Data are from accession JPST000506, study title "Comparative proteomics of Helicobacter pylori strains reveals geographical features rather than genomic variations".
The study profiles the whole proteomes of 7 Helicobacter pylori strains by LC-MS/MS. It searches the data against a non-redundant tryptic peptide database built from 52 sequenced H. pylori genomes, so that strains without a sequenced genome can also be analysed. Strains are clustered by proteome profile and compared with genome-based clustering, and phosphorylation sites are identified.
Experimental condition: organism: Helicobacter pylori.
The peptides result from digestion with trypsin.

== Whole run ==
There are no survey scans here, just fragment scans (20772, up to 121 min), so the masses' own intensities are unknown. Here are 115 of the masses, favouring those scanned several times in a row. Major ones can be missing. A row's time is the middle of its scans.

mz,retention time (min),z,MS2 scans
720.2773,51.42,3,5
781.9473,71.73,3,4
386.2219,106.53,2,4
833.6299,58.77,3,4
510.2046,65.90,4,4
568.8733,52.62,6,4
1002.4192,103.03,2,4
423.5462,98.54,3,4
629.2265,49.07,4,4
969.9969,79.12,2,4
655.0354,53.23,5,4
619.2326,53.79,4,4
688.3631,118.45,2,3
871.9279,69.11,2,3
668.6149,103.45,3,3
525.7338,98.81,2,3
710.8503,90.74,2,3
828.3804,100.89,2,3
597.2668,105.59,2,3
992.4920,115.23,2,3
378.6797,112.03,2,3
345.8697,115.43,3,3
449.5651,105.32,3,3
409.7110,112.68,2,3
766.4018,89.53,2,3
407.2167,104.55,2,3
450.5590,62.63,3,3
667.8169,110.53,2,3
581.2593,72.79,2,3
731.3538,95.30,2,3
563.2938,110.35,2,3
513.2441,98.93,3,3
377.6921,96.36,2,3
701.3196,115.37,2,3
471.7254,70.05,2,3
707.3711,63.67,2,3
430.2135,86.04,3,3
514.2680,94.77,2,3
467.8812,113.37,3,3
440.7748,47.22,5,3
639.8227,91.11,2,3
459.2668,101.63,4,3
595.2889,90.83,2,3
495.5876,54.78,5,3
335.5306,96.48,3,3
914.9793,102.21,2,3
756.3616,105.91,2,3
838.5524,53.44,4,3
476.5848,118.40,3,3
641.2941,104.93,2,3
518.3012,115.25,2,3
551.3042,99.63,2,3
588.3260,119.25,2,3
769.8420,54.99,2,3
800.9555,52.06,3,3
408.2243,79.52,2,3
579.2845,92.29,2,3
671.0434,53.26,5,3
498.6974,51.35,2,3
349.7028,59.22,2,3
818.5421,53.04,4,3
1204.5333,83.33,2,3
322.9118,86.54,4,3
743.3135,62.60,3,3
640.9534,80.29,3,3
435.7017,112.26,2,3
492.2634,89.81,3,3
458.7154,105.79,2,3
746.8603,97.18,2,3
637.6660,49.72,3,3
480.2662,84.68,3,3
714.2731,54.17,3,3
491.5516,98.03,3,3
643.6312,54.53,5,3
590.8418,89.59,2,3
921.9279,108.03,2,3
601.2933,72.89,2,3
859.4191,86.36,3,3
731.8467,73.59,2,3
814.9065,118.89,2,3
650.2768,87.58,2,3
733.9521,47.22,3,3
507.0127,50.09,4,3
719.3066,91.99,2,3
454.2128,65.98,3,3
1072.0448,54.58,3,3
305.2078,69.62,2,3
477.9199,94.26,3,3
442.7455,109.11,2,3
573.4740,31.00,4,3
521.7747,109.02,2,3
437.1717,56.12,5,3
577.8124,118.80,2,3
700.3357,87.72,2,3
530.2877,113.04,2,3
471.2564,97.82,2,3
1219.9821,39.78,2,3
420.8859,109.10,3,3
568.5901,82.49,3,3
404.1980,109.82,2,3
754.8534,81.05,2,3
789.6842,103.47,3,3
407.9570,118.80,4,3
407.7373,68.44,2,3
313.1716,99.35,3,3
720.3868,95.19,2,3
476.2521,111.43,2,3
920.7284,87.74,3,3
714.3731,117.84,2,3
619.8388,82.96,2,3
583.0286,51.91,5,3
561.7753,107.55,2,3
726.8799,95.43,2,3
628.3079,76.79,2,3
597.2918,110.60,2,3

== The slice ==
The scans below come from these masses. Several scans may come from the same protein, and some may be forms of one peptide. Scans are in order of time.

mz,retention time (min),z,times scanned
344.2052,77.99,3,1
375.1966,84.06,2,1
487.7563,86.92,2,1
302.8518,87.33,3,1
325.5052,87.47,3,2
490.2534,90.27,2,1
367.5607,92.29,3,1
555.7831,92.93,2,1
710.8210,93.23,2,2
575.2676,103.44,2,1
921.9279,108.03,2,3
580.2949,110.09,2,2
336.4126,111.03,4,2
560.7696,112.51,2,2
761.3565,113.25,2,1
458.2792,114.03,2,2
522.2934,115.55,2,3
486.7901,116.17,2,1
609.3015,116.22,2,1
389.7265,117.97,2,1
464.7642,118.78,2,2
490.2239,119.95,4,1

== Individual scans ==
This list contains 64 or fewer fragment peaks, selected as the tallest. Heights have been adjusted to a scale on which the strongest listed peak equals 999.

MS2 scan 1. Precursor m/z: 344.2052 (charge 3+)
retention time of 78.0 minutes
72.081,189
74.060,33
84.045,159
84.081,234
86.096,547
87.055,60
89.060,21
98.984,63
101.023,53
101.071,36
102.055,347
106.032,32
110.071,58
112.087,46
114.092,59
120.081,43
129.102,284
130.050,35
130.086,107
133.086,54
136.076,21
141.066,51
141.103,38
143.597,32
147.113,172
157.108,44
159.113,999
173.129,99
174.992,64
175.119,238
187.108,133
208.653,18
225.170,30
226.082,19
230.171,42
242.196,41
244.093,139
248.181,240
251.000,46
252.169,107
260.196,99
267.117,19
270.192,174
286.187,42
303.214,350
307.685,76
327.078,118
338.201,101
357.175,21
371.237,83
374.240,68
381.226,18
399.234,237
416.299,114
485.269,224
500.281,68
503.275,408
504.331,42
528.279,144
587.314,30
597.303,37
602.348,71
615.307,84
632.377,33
Proposed sequence: RLEESIKR
Chance of being right: 99%
From: Queuine tRNA-ribosyltransferase (tgt, O08314)
Peak annotations:
- imm(L/I), 86.10
- y2, 303.21
- imm(E), 102.06
- y1, 175.12
- b3, 399.23
- imm(K-NH3), 84.08
- b2, 270.19
- imm(E-H2O), 84.05
- b4, 528.28
- y3, 416.30
- y4 2+, 252.17
- parent-H2O 3+, 338.20
- b5, 615.31
- a3, 371.24
- y5-H2O 2+, 307.69
- a4, 500.28
- imm(R-NH3), 112.09
- y1-H2O, 157.11
- y2-NH3, 286.19
- a2, 242.20
- b5-H2O, 597.30
- y5, 632.38
- y2-NH3 2+, 143.60
- a5, 587.31
- b3-H2O, 381.23
- y3 2+, 208.65

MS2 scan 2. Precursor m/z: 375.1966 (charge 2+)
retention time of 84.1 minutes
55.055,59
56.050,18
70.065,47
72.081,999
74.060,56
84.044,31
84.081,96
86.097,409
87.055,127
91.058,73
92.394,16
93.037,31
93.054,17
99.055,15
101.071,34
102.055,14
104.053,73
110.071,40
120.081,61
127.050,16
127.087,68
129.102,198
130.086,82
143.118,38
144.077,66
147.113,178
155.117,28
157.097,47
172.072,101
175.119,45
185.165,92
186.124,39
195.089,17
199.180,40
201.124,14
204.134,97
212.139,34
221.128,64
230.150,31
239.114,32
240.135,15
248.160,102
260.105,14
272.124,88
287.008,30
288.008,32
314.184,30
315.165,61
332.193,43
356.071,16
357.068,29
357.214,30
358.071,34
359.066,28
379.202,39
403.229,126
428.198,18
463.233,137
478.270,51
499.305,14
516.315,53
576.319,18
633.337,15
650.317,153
Proposed sequence: VGDVMTK
Chance of being right: 99%
From: Inosine-5'-monophosphate dehydrogenase (guaB, P56088)
Peak annotations:
- imm(V), 72.08
- a2, 129.10
- y1, 147.11
- y6, 650.32
- y2, 248.16
- imm(K-NH3), 84.08
- b3, 272.12
- y1-NH3, 130.09
- imm(M), 104.05
- imm(T), 74.06
- y4, 478.27
- b2, 157.10
- y3, 379.20
- y2-H2O, 230.15

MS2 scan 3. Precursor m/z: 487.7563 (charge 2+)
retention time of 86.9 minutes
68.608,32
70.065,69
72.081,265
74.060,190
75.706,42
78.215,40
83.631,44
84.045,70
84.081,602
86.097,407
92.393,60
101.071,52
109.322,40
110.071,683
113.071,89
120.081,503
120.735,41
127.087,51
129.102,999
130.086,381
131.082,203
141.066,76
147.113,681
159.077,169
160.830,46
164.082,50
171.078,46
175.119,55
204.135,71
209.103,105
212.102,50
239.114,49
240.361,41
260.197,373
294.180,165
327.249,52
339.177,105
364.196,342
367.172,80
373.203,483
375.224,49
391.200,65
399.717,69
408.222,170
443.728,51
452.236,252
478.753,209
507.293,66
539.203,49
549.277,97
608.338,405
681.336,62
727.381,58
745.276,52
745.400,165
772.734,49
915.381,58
Proposed sequence: ASAHTVNFK
Chance of being right: 99%
From: Vacuolating cytotoxin autotransporter (vacA, Q60FM8)
Peak annotations:
- y1-H2O, 129.10
- imm(H), 110.07
- y1, 147.11
- imm(K-NH3), 84.08
- imm(F), 120.08
- y6 2+, 373.20
- y5, 608.34
- y1-NH3, 130.09
- y6-H2O 2+, 364.20
- imm(V), 72.08
- y8 2+, 452.24
- parent-H2O 2+, 478.75
- a2, 131.08
- imm(T), 74.06
- y3, 408.22
- b2, 159.08
- y2, 294.18
- y6, 745.40
- a4, 339.18
- int AH, 209.10
- b6-H2O, 549.28
- b4, 367.17
- b2-H2O, 141.07
- y7-H2O 2+, 399.72
- y4, 507.29
- y3-NH3, 391.20
- b7, 681.34
- y6-H2O, 727.38
- y8-NH3 2+, 443.73
- b3-H2O, 212.10
- int HT, 239.11

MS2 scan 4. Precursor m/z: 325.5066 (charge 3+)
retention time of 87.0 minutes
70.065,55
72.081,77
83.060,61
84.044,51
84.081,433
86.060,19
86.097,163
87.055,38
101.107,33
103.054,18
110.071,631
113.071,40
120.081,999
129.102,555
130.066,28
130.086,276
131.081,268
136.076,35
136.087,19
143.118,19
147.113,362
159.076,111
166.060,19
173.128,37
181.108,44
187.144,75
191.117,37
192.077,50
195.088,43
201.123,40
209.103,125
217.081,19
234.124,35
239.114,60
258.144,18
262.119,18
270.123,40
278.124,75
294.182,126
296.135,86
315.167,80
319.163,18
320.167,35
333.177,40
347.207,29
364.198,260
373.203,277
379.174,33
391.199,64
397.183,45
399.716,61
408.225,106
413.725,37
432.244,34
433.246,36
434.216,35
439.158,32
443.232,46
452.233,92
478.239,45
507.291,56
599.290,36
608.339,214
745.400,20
The same neutral mass as scan 3, at another charge and at about the same time. Shared peaks include that scan's y1, y2, y3, y4, y5, y6, y6 2+ and y8 2+.
Proposed sequence: ASAHTVNFK
Chance of being right: 99%
From: Vacuolating cytotoxin autotransporter (vacA, Q60FM8)
Peak annotations:
- imm(F), 120.08
- imm(H), 110.07
- y1-H2O, 129.10
- imm(K-NH3), 84.08
- y1, 147.11
- y6 2+, 373.20
- y1-NH3, 130.09
- a2, 131.08
- y6-H2O 2+, 364.20
- y5, 608.34
- y2, 294.18
- int AH, 209.10
- b2, 159.08
- y3, 408.23
- y8 2+, 452.23
- int SAH, 296.14
- int TVN, 315.17
- imm(V), 72.08
- int SAH-H2O, 278.12
- y3-NH3, 391.20
- y7-H2O 2+, 399.72
- int HT, 239.11
- y4, 507.29
- y8-H2O 2+, 443.23
- int SAHT, 397.18
- int AH-CO, 181.11
- int TV, 201.12
- imm(N), 87.06
- int TV-CO, 173.13
- int NF-CO, 234.12
- imm(K), 101.11
- y6, 745.40
- int NF, 262.12

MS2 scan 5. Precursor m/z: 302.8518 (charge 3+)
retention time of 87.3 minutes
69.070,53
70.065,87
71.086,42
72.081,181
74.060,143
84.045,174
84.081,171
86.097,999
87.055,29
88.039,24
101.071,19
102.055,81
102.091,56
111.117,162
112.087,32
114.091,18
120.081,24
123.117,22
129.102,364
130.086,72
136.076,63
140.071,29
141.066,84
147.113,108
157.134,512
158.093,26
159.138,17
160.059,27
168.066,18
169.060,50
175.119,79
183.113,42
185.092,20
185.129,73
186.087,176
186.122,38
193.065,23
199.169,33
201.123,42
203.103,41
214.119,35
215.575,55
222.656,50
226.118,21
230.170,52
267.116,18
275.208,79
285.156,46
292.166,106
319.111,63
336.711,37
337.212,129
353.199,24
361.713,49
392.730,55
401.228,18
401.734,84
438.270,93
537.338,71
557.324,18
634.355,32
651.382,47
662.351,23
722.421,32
Proposed sequence: AIANVYKK
Chance of being right: 99%
From: Outer membrane protein assembly factor BamD (bamD, O25930)
Peak annotations:
- imm(L/I), 86.10
- a2, 157.13
- y1-H2O, 129.10
- imm(V), 72.08
- int AN, 186.09
- imm(K-NH3), 84.08
- y1 2+, 74.06
- y1, 147.11
- int YK, 292.17
- y3, 438.27
- y2, 275.21
- b2, 185.13
- y1-NH3, 130.09
- y4, 537.34
- imm(Y), 136.08
- y6 2+, 361.71
- y5, 651.38
- int ANV, 285.16
- int NV-CO, 186.12
- int NV, 214.12
- y6, 722.42
- y5-NH3, 634.36
- imm(N), 87.06
- int AN-CO, 158.09
- y6-NH3 2+, 353.20

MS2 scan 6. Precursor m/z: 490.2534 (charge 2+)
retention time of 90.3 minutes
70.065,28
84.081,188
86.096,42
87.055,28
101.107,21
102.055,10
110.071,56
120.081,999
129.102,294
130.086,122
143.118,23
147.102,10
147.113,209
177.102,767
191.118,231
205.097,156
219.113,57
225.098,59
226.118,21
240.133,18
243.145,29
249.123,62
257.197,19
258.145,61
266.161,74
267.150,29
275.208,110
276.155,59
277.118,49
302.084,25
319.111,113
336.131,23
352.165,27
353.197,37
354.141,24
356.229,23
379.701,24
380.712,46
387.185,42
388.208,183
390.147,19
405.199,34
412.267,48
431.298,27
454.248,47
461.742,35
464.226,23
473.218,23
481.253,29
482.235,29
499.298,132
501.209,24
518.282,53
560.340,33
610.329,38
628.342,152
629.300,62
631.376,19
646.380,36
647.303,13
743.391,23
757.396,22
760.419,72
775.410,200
Proposed sequence: GFFESHKK
Chance of being right: 99%
From: Flagellar motor switch protein (HPATCC43504_01324, A0AAD1DCD8)
Peak annotations:
- imm(F), 120.08
- a2, 177.10
- y1-H2O, 129.10
- y1, 147.11
- y6, 775.41
- imm(K-NH3), 84.08
- y6 2+, 388.21
- b2, 205.10
- y5, 628.34
- y4, 499.30
- y1-NH3, 130.09
- y2, 275.21
- int HK, 266.16
- int FE-CO, 249.12
- int SH, 225.10
- imm(H), 110.07
- int FE, 277.12
- y3, 412.27
- y5-H2O, 610.33
- y7 2+, 461.74
- parent-H2O 2+, 481.25
- int ESHK, 482.24
- b3, 352.17
- int FESH, 501.21
- int ESH, 354.14
- int ESH-H2O, 336.13
- y6-H2O, 757.40
- imm(K), 101.11
- y2-H2O, 257.20
- imm(E), 102.06

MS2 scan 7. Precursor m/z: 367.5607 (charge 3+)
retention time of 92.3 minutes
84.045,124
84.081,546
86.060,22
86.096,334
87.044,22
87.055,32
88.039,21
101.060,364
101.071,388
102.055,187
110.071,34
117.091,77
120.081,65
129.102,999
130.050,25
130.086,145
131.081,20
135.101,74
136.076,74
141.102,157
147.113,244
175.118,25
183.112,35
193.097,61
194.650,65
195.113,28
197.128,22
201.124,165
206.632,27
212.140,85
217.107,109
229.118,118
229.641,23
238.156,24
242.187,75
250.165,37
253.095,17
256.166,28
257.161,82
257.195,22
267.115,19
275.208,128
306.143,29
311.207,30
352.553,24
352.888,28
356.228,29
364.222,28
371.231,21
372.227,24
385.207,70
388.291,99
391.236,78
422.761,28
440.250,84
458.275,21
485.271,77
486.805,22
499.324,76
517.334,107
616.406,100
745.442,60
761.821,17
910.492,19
Proposed sequence: (cam)-AKVEVELKK
Chance of being right: 85%
Also possible: something unlisted 15%
From: DUF262 domain-containing protein (F7218_03275, A0A7K1NZW1)
Peak annotations:
- y1-H2O, 129.10
- imm(K-NH3), 84.08
- a1, 101.07
- imm(L/I), 86.10
- y1, 147.11
- imm(E), 102.06
- y1-NH3, 130.09
- y2, 275.21
- imm(E-H2O), 84.05
- y4, 517.33
- y5, 616.41
- y3, 388.29
- b2, 257.16
- b4, 485.27
- y4-H2O, 499.32
- b2-H2O 2+, 120.08
- y3 2+, 194.65
- y6, 745.44
- y4-H2O 2+, 250.17
- b3, 356.23
- y6-H2O 2+, 364.22
- y7 2+, 422.76
- y8 2+, 486.81
- y2-H2O, 257.20
- int ELK, 371.23

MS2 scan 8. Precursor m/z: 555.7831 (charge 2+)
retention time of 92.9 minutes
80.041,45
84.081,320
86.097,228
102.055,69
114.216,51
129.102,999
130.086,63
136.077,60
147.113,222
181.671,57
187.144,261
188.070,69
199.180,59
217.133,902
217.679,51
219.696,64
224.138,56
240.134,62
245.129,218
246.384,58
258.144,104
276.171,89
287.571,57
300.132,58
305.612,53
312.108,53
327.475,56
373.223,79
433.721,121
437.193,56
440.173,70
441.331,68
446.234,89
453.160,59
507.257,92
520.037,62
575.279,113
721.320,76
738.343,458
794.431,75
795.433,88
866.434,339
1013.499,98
Proposed sequence: PFKYEGNQK
Chance of being right: 99%
From: Cell division protein FtsZ (ftsZ, A0A1Q2RL55)
Peak annotations:
- y1-H2O, 129.10
- a2, 217.13
- y6, 738.34
- y7, 866.43
- imm(K-NH3), 84.08
- y1, 147.11
- b2, 245.13
- y7 2+, 433.72
- y5, 575.28
- y2-NH3, 258.14
- y8, 1013.50
- y8 2+, 507.26
- y4, 446.23
- int FK, 276.17
- b3, 373.22
- y6-NH3, 721.32
- imm(E), 102.06
- y1-NH3, 130.09
- imm(Y), 136.08
- int GNQ, 300.13

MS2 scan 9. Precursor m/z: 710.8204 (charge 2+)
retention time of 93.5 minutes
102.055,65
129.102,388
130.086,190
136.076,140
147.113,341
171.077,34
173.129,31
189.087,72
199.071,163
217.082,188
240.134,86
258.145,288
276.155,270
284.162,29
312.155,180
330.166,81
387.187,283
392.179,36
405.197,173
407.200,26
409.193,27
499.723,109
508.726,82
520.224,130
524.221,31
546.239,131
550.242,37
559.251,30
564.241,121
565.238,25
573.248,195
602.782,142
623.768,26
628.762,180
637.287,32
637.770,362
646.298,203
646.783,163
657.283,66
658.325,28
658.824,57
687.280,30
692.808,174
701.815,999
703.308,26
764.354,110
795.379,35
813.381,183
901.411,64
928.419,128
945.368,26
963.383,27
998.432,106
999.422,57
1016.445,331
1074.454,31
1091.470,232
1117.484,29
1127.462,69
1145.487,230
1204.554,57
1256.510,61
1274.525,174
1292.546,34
Proposed sequence: ESIYDRHDEEK
Chance of being right: 99%
From: DUF262 domain-containing protein (F7218_03275, A0A7K1NZW1)
Peak annotations:
- parent-H2O 2+, 701.82
- y1-H2O, 129.10
- b10 2+, 637.77
- y1, 147.11
- b8, 1016.45
- y2-H2O, 258.15
- y3-H2O, 387.19
- y2, 276.16
- y8, 1091.47
- b9, 1145.49
- y10 2+, 646.30
- b9 2+, 573.25
- y1-NH3, 130.09
- b2, 217.08
- y6, 813.38
- b3-H2O, 312.16
- b10-H2O 2+, 628.76
- b10, 1274.53
- y3, 405.20
- b2-H2O, 199.07
- y9 2+, 602.78
- imm(Y), 136.08
- y8 2+, 546.24
- y4, 520.22
- y7, 928.42
- b9-H2O 2+, 564.24
- b6, 764.35
- b8-H2O 2+, 499.72
- b8-H2O, 998.43
- b8 2+, 508.73
- b3, 330.17
- a2, 189.09
- b9-H2O, 1127.46
- y5, 657.28
- a1, 102.06
- b7, 901.41
- b10-H2O, 1256.51
- b8-NH3, 999.42
- y9, 1204.55
- int IYD, 392.18
- y6-H2O, 795.38
- y10-H2O 2+, 637.29
- int DRHD, 524.22
- y8-NH3, 1074.45
- a9, 1117.48
- int DRH, 409.19
- y6 2+, 407.20

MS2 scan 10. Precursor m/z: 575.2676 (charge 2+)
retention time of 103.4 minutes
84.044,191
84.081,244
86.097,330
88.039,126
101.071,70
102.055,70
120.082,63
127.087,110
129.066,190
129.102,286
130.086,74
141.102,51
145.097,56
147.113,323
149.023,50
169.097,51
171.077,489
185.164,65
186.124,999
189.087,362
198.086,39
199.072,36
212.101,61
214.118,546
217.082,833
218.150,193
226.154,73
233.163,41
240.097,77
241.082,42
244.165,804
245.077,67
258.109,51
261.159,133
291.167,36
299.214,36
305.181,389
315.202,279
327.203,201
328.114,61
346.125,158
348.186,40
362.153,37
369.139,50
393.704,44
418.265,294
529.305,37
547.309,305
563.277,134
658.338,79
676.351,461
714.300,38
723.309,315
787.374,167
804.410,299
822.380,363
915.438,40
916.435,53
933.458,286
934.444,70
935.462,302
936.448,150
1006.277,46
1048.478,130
Proposed sequence: TDEQEELSAK
Chance of being right: 99%
From: Thioredoxin (trxA, A0A293UZF4)
Peak annotations:
- b2, 217.08
- y6, 676.35
- y3, 305.18
- a2, 189.09
- imm(L/I), 86.10
- y1, 147.11
- y5, 547.31
- y7, 804.41
- y4, 418.27
- y1-H2O, 129.10
- y8, 933.46
- imm(K-NH3), 84.08
- y2, 218.15
- imm(E-H2O), 84.04
- b3, 346.13
- y9, 1048.48
- imm(D), 88.04
- y6-H2O, 658.34
- int EQ-H2O, 240.10
- y1-NH3, 130.09
- imm(E), 102.06
- imm(Q), 101.07
- int DE, 245.08
- b3-H2O, 328.11
- int EQ, 258.11
- y7-H2O 2+, 393.70
- y8-H2O, 915.44
- b2-H2O, 199.07

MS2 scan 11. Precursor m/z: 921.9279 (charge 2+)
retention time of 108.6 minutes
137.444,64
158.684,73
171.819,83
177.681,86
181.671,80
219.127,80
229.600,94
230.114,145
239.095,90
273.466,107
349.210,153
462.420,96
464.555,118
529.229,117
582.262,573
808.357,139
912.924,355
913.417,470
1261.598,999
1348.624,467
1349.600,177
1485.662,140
Proposed sequence: TQQHSPQDLSNEETTK
Chance of being right: 90%
From: Cag pathogenicity island protein (HG562_04275, A0AAE7P4A1)
Peak annotations:
- y11, 1261.60
- b5, 582.26
- parent-NH3 2+, 913.42
- y12, 1348.62
- parent-H2O 2+, 912.92
- y3, 349.21
- b2, 230.11
- y13, 1485.66
- y7, 808.36

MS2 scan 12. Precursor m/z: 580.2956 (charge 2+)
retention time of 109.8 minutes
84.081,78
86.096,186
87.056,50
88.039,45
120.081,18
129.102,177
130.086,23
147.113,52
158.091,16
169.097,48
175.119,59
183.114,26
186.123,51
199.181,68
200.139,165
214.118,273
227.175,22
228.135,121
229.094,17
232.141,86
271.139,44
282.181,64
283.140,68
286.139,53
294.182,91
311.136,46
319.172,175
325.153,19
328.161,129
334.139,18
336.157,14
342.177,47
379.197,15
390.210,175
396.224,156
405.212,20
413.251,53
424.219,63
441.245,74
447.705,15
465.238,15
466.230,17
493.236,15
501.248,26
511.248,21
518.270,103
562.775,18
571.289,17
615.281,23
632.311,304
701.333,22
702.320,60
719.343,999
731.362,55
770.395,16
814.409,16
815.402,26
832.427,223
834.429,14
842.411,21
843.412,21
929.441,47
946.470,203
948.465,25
Proposed sequence: GGVNLSNQASGR
Chance of being right: 99%
From: Vacuolating cytotoxin autotransporter (vacA, Q60FM8)
Peak annotations:
- y7, 719.34
- y6, 632.31
- b3, 214.12
- y8, 832.43
- y9, 946.47
- imm(L/I), 86.10
- y3, 319.17
- y4, 390.21
- int NL-CO, 200.14
- b4, 328.16
- int NL, 228.14
- y5, 518.27
- y2, 232.14
- b5, 441.25
- b5-NH3, 424.22
- y7-NH3, 702.32
- y1, 175.12
- a5, 413.25
- a3, 186.12
- a2, 87.06
- y9-NH3, 929.44
- b4-NH3, 311.14
- int GVN, 271.14
- y8-NH3, 815.40
- y6-NH3, 615.28
- y7-H2O, 701.33
- b6-NH3, 511.25
- parent-H2O 2+, 571.29
- y1-NH3, 158.09
- y8-H2O, 814.41

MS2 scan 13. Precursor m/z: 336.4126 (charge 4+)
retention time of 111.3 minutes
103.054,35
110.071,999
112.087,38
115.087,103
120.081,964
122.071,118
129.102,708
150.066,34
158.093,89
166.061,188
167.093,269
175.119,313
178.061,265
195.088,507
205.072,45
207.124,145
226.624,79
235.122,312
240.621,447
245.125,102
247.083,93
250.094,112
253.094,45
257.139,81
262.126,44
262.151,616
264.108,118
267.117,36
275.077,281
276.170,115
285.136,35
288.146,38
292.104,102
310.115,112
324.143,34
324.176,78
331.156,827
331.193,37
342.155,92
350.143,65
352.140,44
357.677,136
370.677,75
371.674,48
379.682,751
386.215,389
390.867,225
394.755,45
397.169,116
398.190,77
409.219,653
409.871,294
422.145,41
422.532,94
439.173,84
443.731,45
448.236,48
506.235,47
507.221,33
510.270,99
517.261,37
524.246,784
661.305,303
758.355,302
Proposed sequence: DGHFKPHDFSR
Chance of being right: 99%
From: Alcohol dehydrogenase (BIZ48_05780, A0A1Q9J8M6)
Peak annotations:
- imm(H), 110.07
- imm(F), 120.08
- y5 2+, 331.16
- y4, 524.25
- y6 2+, 379.68
- y3, 409.22
- y2, 262.15
- int GH, 195.09
- y1, 175.12
- y5, 661.31
- y6, 758.36
- y10 3+, 409.87
- int GH-CO, 167.09
- y9 3+, 390.87
- int FK, 276.17
- b3, 310.12
- y2-NH3, 245.13
- b3-H2O, 292.10
- int GHF, 342.16
- y1-NH3, 158.09
- b4-H2O, 439.17
- int HF-CO, 257.14
- y6-H2O 2+, 370.68
- int PHD, 350.14
- y4-H2O, 506.24
- y7 2+, 443.73
- int HD, 253.09
- imm(R-NH3), 112.09
- y8 2+, 517.26
- int HF, 285.14
- y4-NH3, 507.22

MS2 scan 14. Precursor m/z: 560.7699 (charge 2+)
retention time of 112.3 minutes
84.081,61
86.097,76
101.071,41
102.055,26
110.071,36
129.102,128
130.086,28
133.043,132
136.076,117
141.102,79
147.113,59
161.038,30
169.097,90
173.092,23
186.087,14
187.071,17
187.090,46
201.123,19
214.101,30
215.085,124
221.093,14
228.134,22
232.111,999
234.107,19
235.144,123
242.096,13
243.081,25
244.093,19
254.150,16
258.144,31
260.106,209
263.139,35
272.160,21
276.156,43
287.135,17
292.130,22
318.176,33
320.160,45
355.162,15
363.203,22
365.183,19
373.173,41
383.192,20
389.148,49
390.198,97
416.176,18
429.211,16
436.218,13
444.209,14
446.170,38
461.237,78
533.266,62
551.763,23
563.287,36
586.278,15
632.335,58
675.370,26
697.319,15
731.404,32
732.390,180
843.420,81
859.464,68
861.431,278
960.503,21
Proposed sequence: C(cam)VEGITANEK
Chance of being right: 99%
From: Aspartate ammonia-lyase (aspA, P56149)
Peak annotations:
- a2, 232.11
- y8, 861.43
- b2, 260.11
- y7, 732.39
- a1, 133.04
- y1-H2O, 129.10
- y3, 390.20
- y8-H2O, 843.42
- y4, 461.24
- imm(L/I), 86.10
- imm(K-NH3), 84.08
- y1, 147.11
- b3, 389.15
- y2, 276.16
- y3-NH3, 373.17
- b4, 446.17
- y2-H2O, 258.14
- y1-NH3, 130.09
- imm(E), 102.06
- y6, 675.37
- parent-H2O 2+, 551.76
- int TA, 173.09
- int GIT, 272.16
- y9, 960.50
- int NE, 244.09
- int TANE, 416.18
- int TAN, 287.14
- int EG, 187.07
- int GIT-H2O, 254.15
- int AN, 186.09
- y4-NH3, 444.21
- b2-H2O, 242.10

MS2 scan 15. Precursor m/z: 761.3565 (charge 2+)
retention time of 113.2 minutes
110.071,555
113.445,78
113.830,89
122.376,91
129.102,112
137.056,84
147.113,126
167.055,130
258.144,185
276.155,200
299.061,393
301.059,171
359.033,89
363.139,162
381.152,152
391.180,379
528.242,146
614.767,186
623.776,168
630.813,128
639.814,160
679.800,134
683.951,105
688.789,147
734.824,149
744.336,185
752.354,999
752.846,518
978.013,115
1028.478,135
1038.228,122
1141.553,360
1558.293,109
Proposed sequence: unassigned

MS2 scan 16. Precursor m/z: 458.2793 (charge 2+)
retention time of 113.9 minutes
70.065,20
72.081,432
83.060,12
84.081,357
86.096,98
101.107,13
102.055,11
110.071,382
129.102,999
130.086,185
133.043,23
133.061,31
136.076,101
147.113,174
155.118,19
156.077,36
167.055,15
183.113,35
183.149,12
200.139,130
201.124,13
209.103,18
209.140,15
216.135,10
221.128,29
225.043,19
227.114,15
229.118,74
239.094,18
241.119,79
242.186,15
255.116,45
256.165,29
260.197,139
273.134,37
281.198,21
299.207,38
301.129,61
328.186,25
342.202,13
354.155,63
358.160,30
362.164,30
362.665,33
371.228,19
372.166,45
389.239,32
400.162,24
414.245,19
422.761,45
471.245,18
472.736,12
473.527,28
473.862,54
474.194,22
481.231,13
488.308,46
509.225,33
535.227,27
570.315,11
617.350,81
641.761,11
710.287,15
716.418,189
Proposed sequence: AKVEVELK
Chance of being right: 99%
From: DUF262 domain-containing protein (F7218_03275, A0A7K1NZW1)
Peak annotations:
- y1-H2O, 129.10
- imm(V), 72.08
- imm(K-NH3), 84.08
- y6, 716.42
- y1-NH3, 130.09
- y1, 147.11
- y2, 260.20
- b2, 200.14
- imm(L/I), 86.10
- y5, 617.35
- y4, 488.31
- y7 2+, 422.76
- b3, 299.21
- b2-NH3, 183.11
- y3, 389.24
- int EVE, 358.16
- int VEV, 328.19
- b3-H2O, 281.20
- y3-H2O, 371.23
- y7-NH3 2+, 414.25
- int EVEL, 471.25
- y2-H2O, 242.19
- int VEL, 342.20
- imm(K), 101.11
- imm(E), 102.06

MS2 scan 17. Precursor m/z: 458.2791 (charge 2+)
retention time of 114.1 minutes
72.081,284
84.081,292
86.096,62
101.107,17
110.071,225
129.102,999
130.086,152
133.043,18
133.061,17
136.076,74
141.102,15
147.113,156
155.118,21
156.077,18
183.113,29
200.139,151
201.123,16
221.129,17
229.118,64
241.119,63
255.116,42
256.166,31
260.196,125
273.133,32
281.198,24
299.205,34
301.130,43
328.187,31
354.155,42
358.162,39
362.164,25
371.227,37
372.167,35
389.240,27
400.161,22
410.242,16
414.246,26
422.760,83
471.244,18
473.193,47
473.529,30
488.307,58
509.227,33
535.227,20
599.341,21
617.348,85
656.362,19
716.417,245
The same precursor as scan 16 and at about the same time. Shared peaks include that scan's b3, y1, y2, y3, y4, y5, y6 and y7 2+.
Proposed sequence: AKVEVELK
Chance of being right: 99%
From: DUF262 domain-containing protein (F7218_03275, A0A7K1NZW1)
Peak annotations:
- y1-H2O, 129.10
- imm(K-NH3), 84.08
- imm(V), 72.08
- y6, 716.42
- y1, 147.11
- y1-NH3, 130.09
- b2, 200.14
- y2, 260.20
- y5, 617.35
- y7 2+, 422.76
- int VE, 229.12
- imm(L/I), 86.10
- y4, 488.31
- int EVE, 358.16
- y3-H2O, 371.23
- b3, 299.21
- int VEV, 328.19
- b2-NH3, 183.11
- y3, 389.24
- y7-NH3 2+, 414.25
- b3-H2O, 281.20
- y5-H2O, 599.34
- b6, 656.36
- int EVEL, 471.24
- imm(K), 101.11
- b4-H2O, 410.24
- int VE-CO, 201.12

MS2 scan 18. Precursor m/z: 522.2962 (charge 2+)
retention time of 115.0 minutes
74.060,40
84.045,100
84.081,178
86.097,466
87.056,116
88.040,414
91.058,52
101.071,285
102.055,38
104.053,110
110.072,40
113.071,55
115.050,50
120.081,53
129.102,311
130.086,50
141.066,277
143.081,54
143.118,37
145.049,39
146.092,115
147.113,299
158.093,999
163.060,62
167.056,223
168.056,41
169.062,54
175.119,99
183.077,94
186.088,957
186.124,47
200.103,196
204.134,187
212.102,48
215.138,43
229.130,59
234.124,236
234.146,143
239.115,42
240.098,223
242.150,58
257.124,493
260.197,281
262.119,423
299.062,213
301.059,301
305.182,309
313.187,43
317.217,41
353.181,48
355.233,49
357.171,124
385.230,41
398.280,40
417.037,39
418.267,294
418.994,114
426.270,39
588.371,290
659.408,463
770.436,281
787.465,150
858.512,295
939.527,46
Proposed sequence: NAAQAGIIASK
Chance of being right: 99%
From: Vacuolating cytotoxin autotransporter (vacA, Q60FM8)
Peak annotations:
- a2, 158.09
- b2, 186.09
- b3, 257.12
- imm(L/I), 86.10
- y7, 659.41
- y1-H2O, 129.10
- y3, 305.18
- y1, 147.11
- y9, 858.51
- y4, 418.27
- y6, 588.37
- imm(Q), 101.07
- y8-NH3, 770.44
- b3-NH3, 240.10
- int AQ, 200.10
- imm(K-NH3), 84.08
- y8, 787.47
- y2, 234.15
- a1, 87.06
- imm(Q-NH3), 84.05
- a3, 229.13
- int AGI, 242.15
- b2-NH3, 169.06
- int AA, 143.08
- y1-NH3, 130.09
- int AGII, 355.23
- b3-H2O, 239.12
- y8-H2O 2+, 385.23

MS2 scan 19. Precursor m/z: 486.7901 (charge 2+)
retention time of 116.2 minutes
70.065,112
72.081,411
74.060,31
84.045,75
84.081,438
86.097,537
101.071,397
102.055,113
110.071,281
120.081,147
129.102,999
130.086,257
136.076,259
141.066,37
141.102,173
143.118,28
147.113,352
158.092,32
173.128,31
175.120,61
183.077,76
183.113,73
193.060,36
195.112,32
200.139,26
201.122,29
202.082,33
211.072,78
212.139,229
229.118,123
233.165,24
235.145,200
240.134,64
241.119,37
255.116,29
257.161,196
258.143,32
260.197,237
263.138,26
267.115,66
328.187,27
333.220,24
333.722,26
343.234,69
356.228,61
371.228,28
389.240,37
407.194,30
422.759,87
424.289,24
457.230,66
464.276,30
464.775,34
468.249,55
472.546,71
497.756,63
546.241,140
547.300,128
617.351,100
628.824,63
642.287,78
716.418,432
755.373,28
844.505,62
Compared with scan 16, this peptide measures about 57.02 Da heavier. Recurring here: that scan's y1, y2, y3, y5, y6 and y7 2+. Moved by the same mass: that scan's b2 to 257.16, b3 to 356.23.
Proposed sequence: (cam)-AKVEVELK
Chance of being right: 85%
Also possible: something unlisted 15%
From: DUF262 domain-containing protein (F7218_03275, A0A7K1NZW1)
Peak annotations:
- y1-H2O, 129.10
- imm(L/I), 86.10
- imm(K-NH3), 84.08
- y6, 716.42
- imm(V), 72.08
- a1, 101.07
- y1, 147.11
- y1-NH3, 130.09
- y2, 260.20
- b2, 257.16
- int VE, 229.12
- imm(E), 102.06
- y5, 617.35
- y7 2+, 422.76
- imm(E-H2O), 84.05
- int VEVE, 457.23
- b2-NH3, 240.13
- y7, 844.51
- b3, 356.23
- b4-NH3, 468.25
- y3, 389.24
- int VE-CO, 201.12
- y3-H2O, 371.23
- int VEV, 328.19

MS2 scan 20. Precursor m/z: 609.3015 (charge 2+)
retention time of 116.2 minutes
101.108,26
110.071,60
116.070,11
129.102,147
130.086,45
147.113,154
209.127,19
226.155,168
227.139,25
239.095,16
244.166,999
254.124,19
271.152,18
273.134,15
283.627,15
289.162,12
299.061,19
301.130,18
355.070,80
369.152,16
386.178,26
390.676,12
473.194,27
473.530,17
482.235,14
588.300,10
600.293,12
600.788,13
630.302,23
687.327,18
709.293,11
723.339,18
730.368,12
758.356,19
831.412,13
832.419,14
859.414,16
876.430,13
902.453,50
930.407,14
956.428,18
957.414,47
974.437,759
Proposed sequence: NRDLMGATDPK
Chance of being right: 99%
From: Nucleoside diphosphate kinase (ndk, P56075)
Peak annotations:
- y2, 244.17
- b9, 974.44
- y2-H2O, 226.16
- y1, 147.11
- y1-H2O, 129.10
- b9-NH3, 957.41
- y1-NH3, 130.09
- b3, 386.18
- imm(K), 101.11
- y2-NH3, 227.14
- b5, 630.30
- b7, 758.36
- b2-NH3, 254.12
- b6, 687.33
- b2, 271.15
- b9-H2O, 956.43
- b3-NH3, 369.15
- b8, 859.41
- y8, 832.42
- b4-NH3, 482.24
- parent-NH3 2+, 600.79
- a8, 831.41
- a7, 730.37
- parent-H2O 2+, 600.29
- y6, 588.30

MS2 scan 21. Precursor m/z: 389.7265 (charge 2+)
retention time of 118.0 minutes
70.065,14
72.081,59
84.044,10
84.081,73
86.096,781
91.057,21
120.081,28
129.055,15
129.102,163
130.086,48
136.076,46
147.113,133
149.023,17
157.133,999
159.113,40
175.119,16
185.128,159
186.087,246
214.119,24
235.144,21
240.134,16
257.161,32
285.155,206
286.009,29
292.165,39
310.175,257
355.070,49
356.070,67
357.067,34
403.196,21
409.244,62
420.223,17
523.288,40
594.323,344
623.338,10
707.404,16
Compared with scan 5, this peptide measures about 128.10 Da lighter. Recurring here: scan 5's b2 and y1. Shifted by that mass: scan 5's y3 to 310.18 (y2 here), y4 to 409.24 (y3 here), y5 to 523.29 (y4 here), y6 to 594.32 (y5 here).
Proposed sequence: AIANVYK
Chance of being right: 99%
From: Outer membrane protein assembly factor BamD (bamD, O25930)
Peak annotations:
- a2, 157.13
- imm(L/I), 86.10
- y5, 594.32
- y2, 310.18
- int AN, 186.09
- int ANV, 285.16
- y1-H2O, 129.10
- b2, 185.13
- y1, 147.11
- imm(K-NH3), 84.08
- y3, 409.24
- imm(V), 72.08
- y1-NH3, 130.09
- imm(Y), 136.08
- y4, 523.29
- y2-H2O, 292.17
- int NV, 214.12
- y6, 707.40

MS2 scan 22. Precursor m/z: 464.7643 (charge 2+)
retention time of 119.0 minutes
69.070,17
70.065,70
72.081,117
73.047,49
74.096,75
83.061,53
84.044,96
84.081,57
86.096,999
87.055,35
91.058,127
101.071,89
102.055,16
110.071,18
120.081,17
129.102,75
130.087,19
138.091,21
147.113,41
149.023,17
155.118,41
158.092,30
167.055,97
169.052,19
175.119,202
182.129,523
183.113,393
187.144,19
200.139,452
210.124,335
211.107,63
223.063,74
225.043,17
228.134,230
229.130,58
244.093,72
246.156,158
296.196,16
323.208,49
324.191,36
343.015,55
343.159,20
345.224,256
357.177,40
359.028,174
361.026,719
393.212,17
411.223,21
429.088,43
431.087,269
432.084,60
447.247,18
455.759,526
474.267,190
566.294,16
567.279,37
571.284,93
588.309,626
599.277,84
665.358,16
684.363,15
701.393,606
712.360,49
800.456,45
Proposed sequence: QVINEVAR
Chance of being right: 99%
From: CAG pathogenicity island protein 12 (cagT, P97245)
Peak annotations:
- imm(L/I), 86.10
- y5, 588.31
- y6, 701.39
- parent-H2O 2+, 455.76
- a2, 200.14
- b2-H2O, 210.12
- y3, 345.22
- b2, 228.13
- y1, 175.12
- y4, 474.27
- y2, 246.16
- imm(V), 72.08
- imm(E-H2O), 84.04
- y5-NH3, 571.28
- a1, 101.07
- int NE, 244.09
- b2-NH3, 211.11
- y2-NH3, 229.13
- b3-H2O, 323.21
- y7, 800.46
- int INE, 357.18
- b5-NH3, 567.28
- b3-NH3, 324.19
- imm(N), 87.06
- y1-NH3, 158.09
- int NEV, 343.16
- imm(E), 102.06
- b6-H2O, 665.36
- b5-H2O, 566.29
- y6-NH3, 684.36

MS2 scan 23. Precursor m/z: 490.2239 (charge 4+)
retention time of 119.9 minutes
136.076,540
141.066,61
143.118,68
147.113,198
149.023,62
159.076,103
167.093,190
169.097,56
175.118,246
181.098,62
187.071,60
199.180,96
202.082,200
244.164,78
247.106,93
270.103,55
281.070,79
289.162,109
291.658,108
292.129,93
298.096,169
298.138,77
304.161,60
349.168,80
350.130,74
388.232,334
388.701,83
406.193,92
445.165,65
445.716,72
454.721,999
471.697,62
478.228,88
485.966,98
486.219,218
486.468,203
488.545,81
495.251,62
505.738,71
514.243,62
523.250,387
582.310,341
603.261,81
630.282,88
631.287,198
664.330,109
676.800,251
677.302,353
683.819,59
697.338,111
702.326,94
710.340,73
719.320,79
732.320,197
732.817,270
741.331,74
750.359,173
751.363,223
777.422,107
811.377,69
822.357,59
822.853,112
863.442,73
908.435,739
Proposed sequence: KGEYQFC(cam)HPNDH(cam)VNR
Chance of being right: 90%
From: Aspartate ammonia-lyase (aspA, P56149)
Peak annotations:
- y7 2+, 454.72
- y7, 908.44
- imm(Y), 136.08
- y8 2+, 523.25
- y10 2+ isotope, 677.30
- y4, 582.31
- y3, 388.23
- y11-NH3 2+ isotope, 732.82
- y10 2+, 676.80
- y1, 175.12
- parent-NH3 4+ isotope, 486.22
- parent-NH3 4+ 2nd isotope, 486.47
- y11-NH3 2+, 732.32
- int C(cam)H, 298.10
- y12 2+ isotope, 822.85
- y5, 697.34
- y2, 289.16
- y4 2+, 291.66
- int GE-CO, 159.08
- parent-NH3 4+, 485.97
- int YQ, 292.13
- y6 2+, 406.19
- b4, 478.23
- y9 2+, 603.26
- y5 2+, 349.17
- b3-NH3, 298.14
- y7-H2O 2+, 445.72
- y6, 811.38
- int FC(cam)H, 445.17
- y8-H2O 2+, 514.24
- int GE, 187.07
- y12 2+, 822.36
- b2-NH3, 169.10
- int C(cam)H-CO, 270.10

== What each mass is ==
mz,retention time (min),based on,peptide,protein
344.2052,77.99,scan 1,RLEESIKR,tgt
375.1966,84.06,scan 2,VGDVMTK,guaB
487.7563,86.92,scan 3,ASAHTVNFK,vacA
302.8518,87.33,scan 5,AIANVYKK,bamD
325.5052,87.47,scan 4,ASAHTVNFK,vacA
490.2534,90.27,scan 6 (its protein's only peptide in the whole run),GFFESHKK,Flagellar motor switch protein (A0AAD1DCD8) (rests on one peptide)
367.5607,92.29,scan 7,(cam)-AKVEVELKK,DUF262 domain-containing protein (A0A7K1NZW1)
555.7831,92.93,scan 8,PFKYEGNQK,ftsZ
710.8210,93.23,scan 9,ESIYDRHDEEK,DUF262 domain-containing protein (A0A7K1NZW1)
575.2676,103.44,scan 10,TDEQEELSAK,trxA
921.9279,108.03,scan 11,TQQHSPQDLSNEETTK,Cag pathogenicity island protein (A0AAE7P4A1)
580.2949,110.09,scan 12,GGVNLSNQASGR,vacA
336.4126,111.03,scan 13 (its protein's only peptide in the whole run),DGHFKPHDFSR,Alcohol dehydrogenase (A0A1Q9J8M6) (rests on one peptide)
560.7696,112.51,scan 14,C(cam)VEGITANEK,aspA
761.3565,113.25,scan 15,unassigned,-
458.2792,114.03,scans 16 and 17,AKVEVELK,DUF262 domain-containing protein (A0A7K1NZW1)
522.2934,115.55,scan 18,NAAQAGIIASK,vacA
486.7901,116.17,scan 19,(cam)-AKVEVELK,DUF262 domain-containing protein (A0A7K1NZW1)
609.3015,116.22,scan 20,NRDLMGATDPK,ndk
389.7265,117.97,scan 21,AIANVYK,bamD
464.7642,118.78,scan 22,QVINEVAR,cagT
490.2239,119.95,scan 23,KGEYQFC(cam)HPNDH(cam)VNR,aspA

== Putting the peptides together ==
- Scans 3, 4, 12 and 18: 3 peptides of Vacuolating cytotoxin autotransporter (vacA, Q60FM8). These scans cover residues 296-306, 432-443 and 507-515 of its 1296 residues.
- Scans 5 and 21: 2 peptides of Outer membrane protein assembly factor BamD (bamD, O25930). These scans cover residues 175-182 of its 220 residues.
- Scans 7, 9, 16, 17 and 19: 3 peptides of DUF262 domain-containing protein (F7218_03275, A0A7K1NZW1). These scans cover residues 3-11 and 111-121 of its 581 residues.
- Scans 14 and 23: 2 peptides of Aspartate ammonia-lyase (aspA, P56149). These scans cover residues 121-135 and 385-394 of its 468 residues.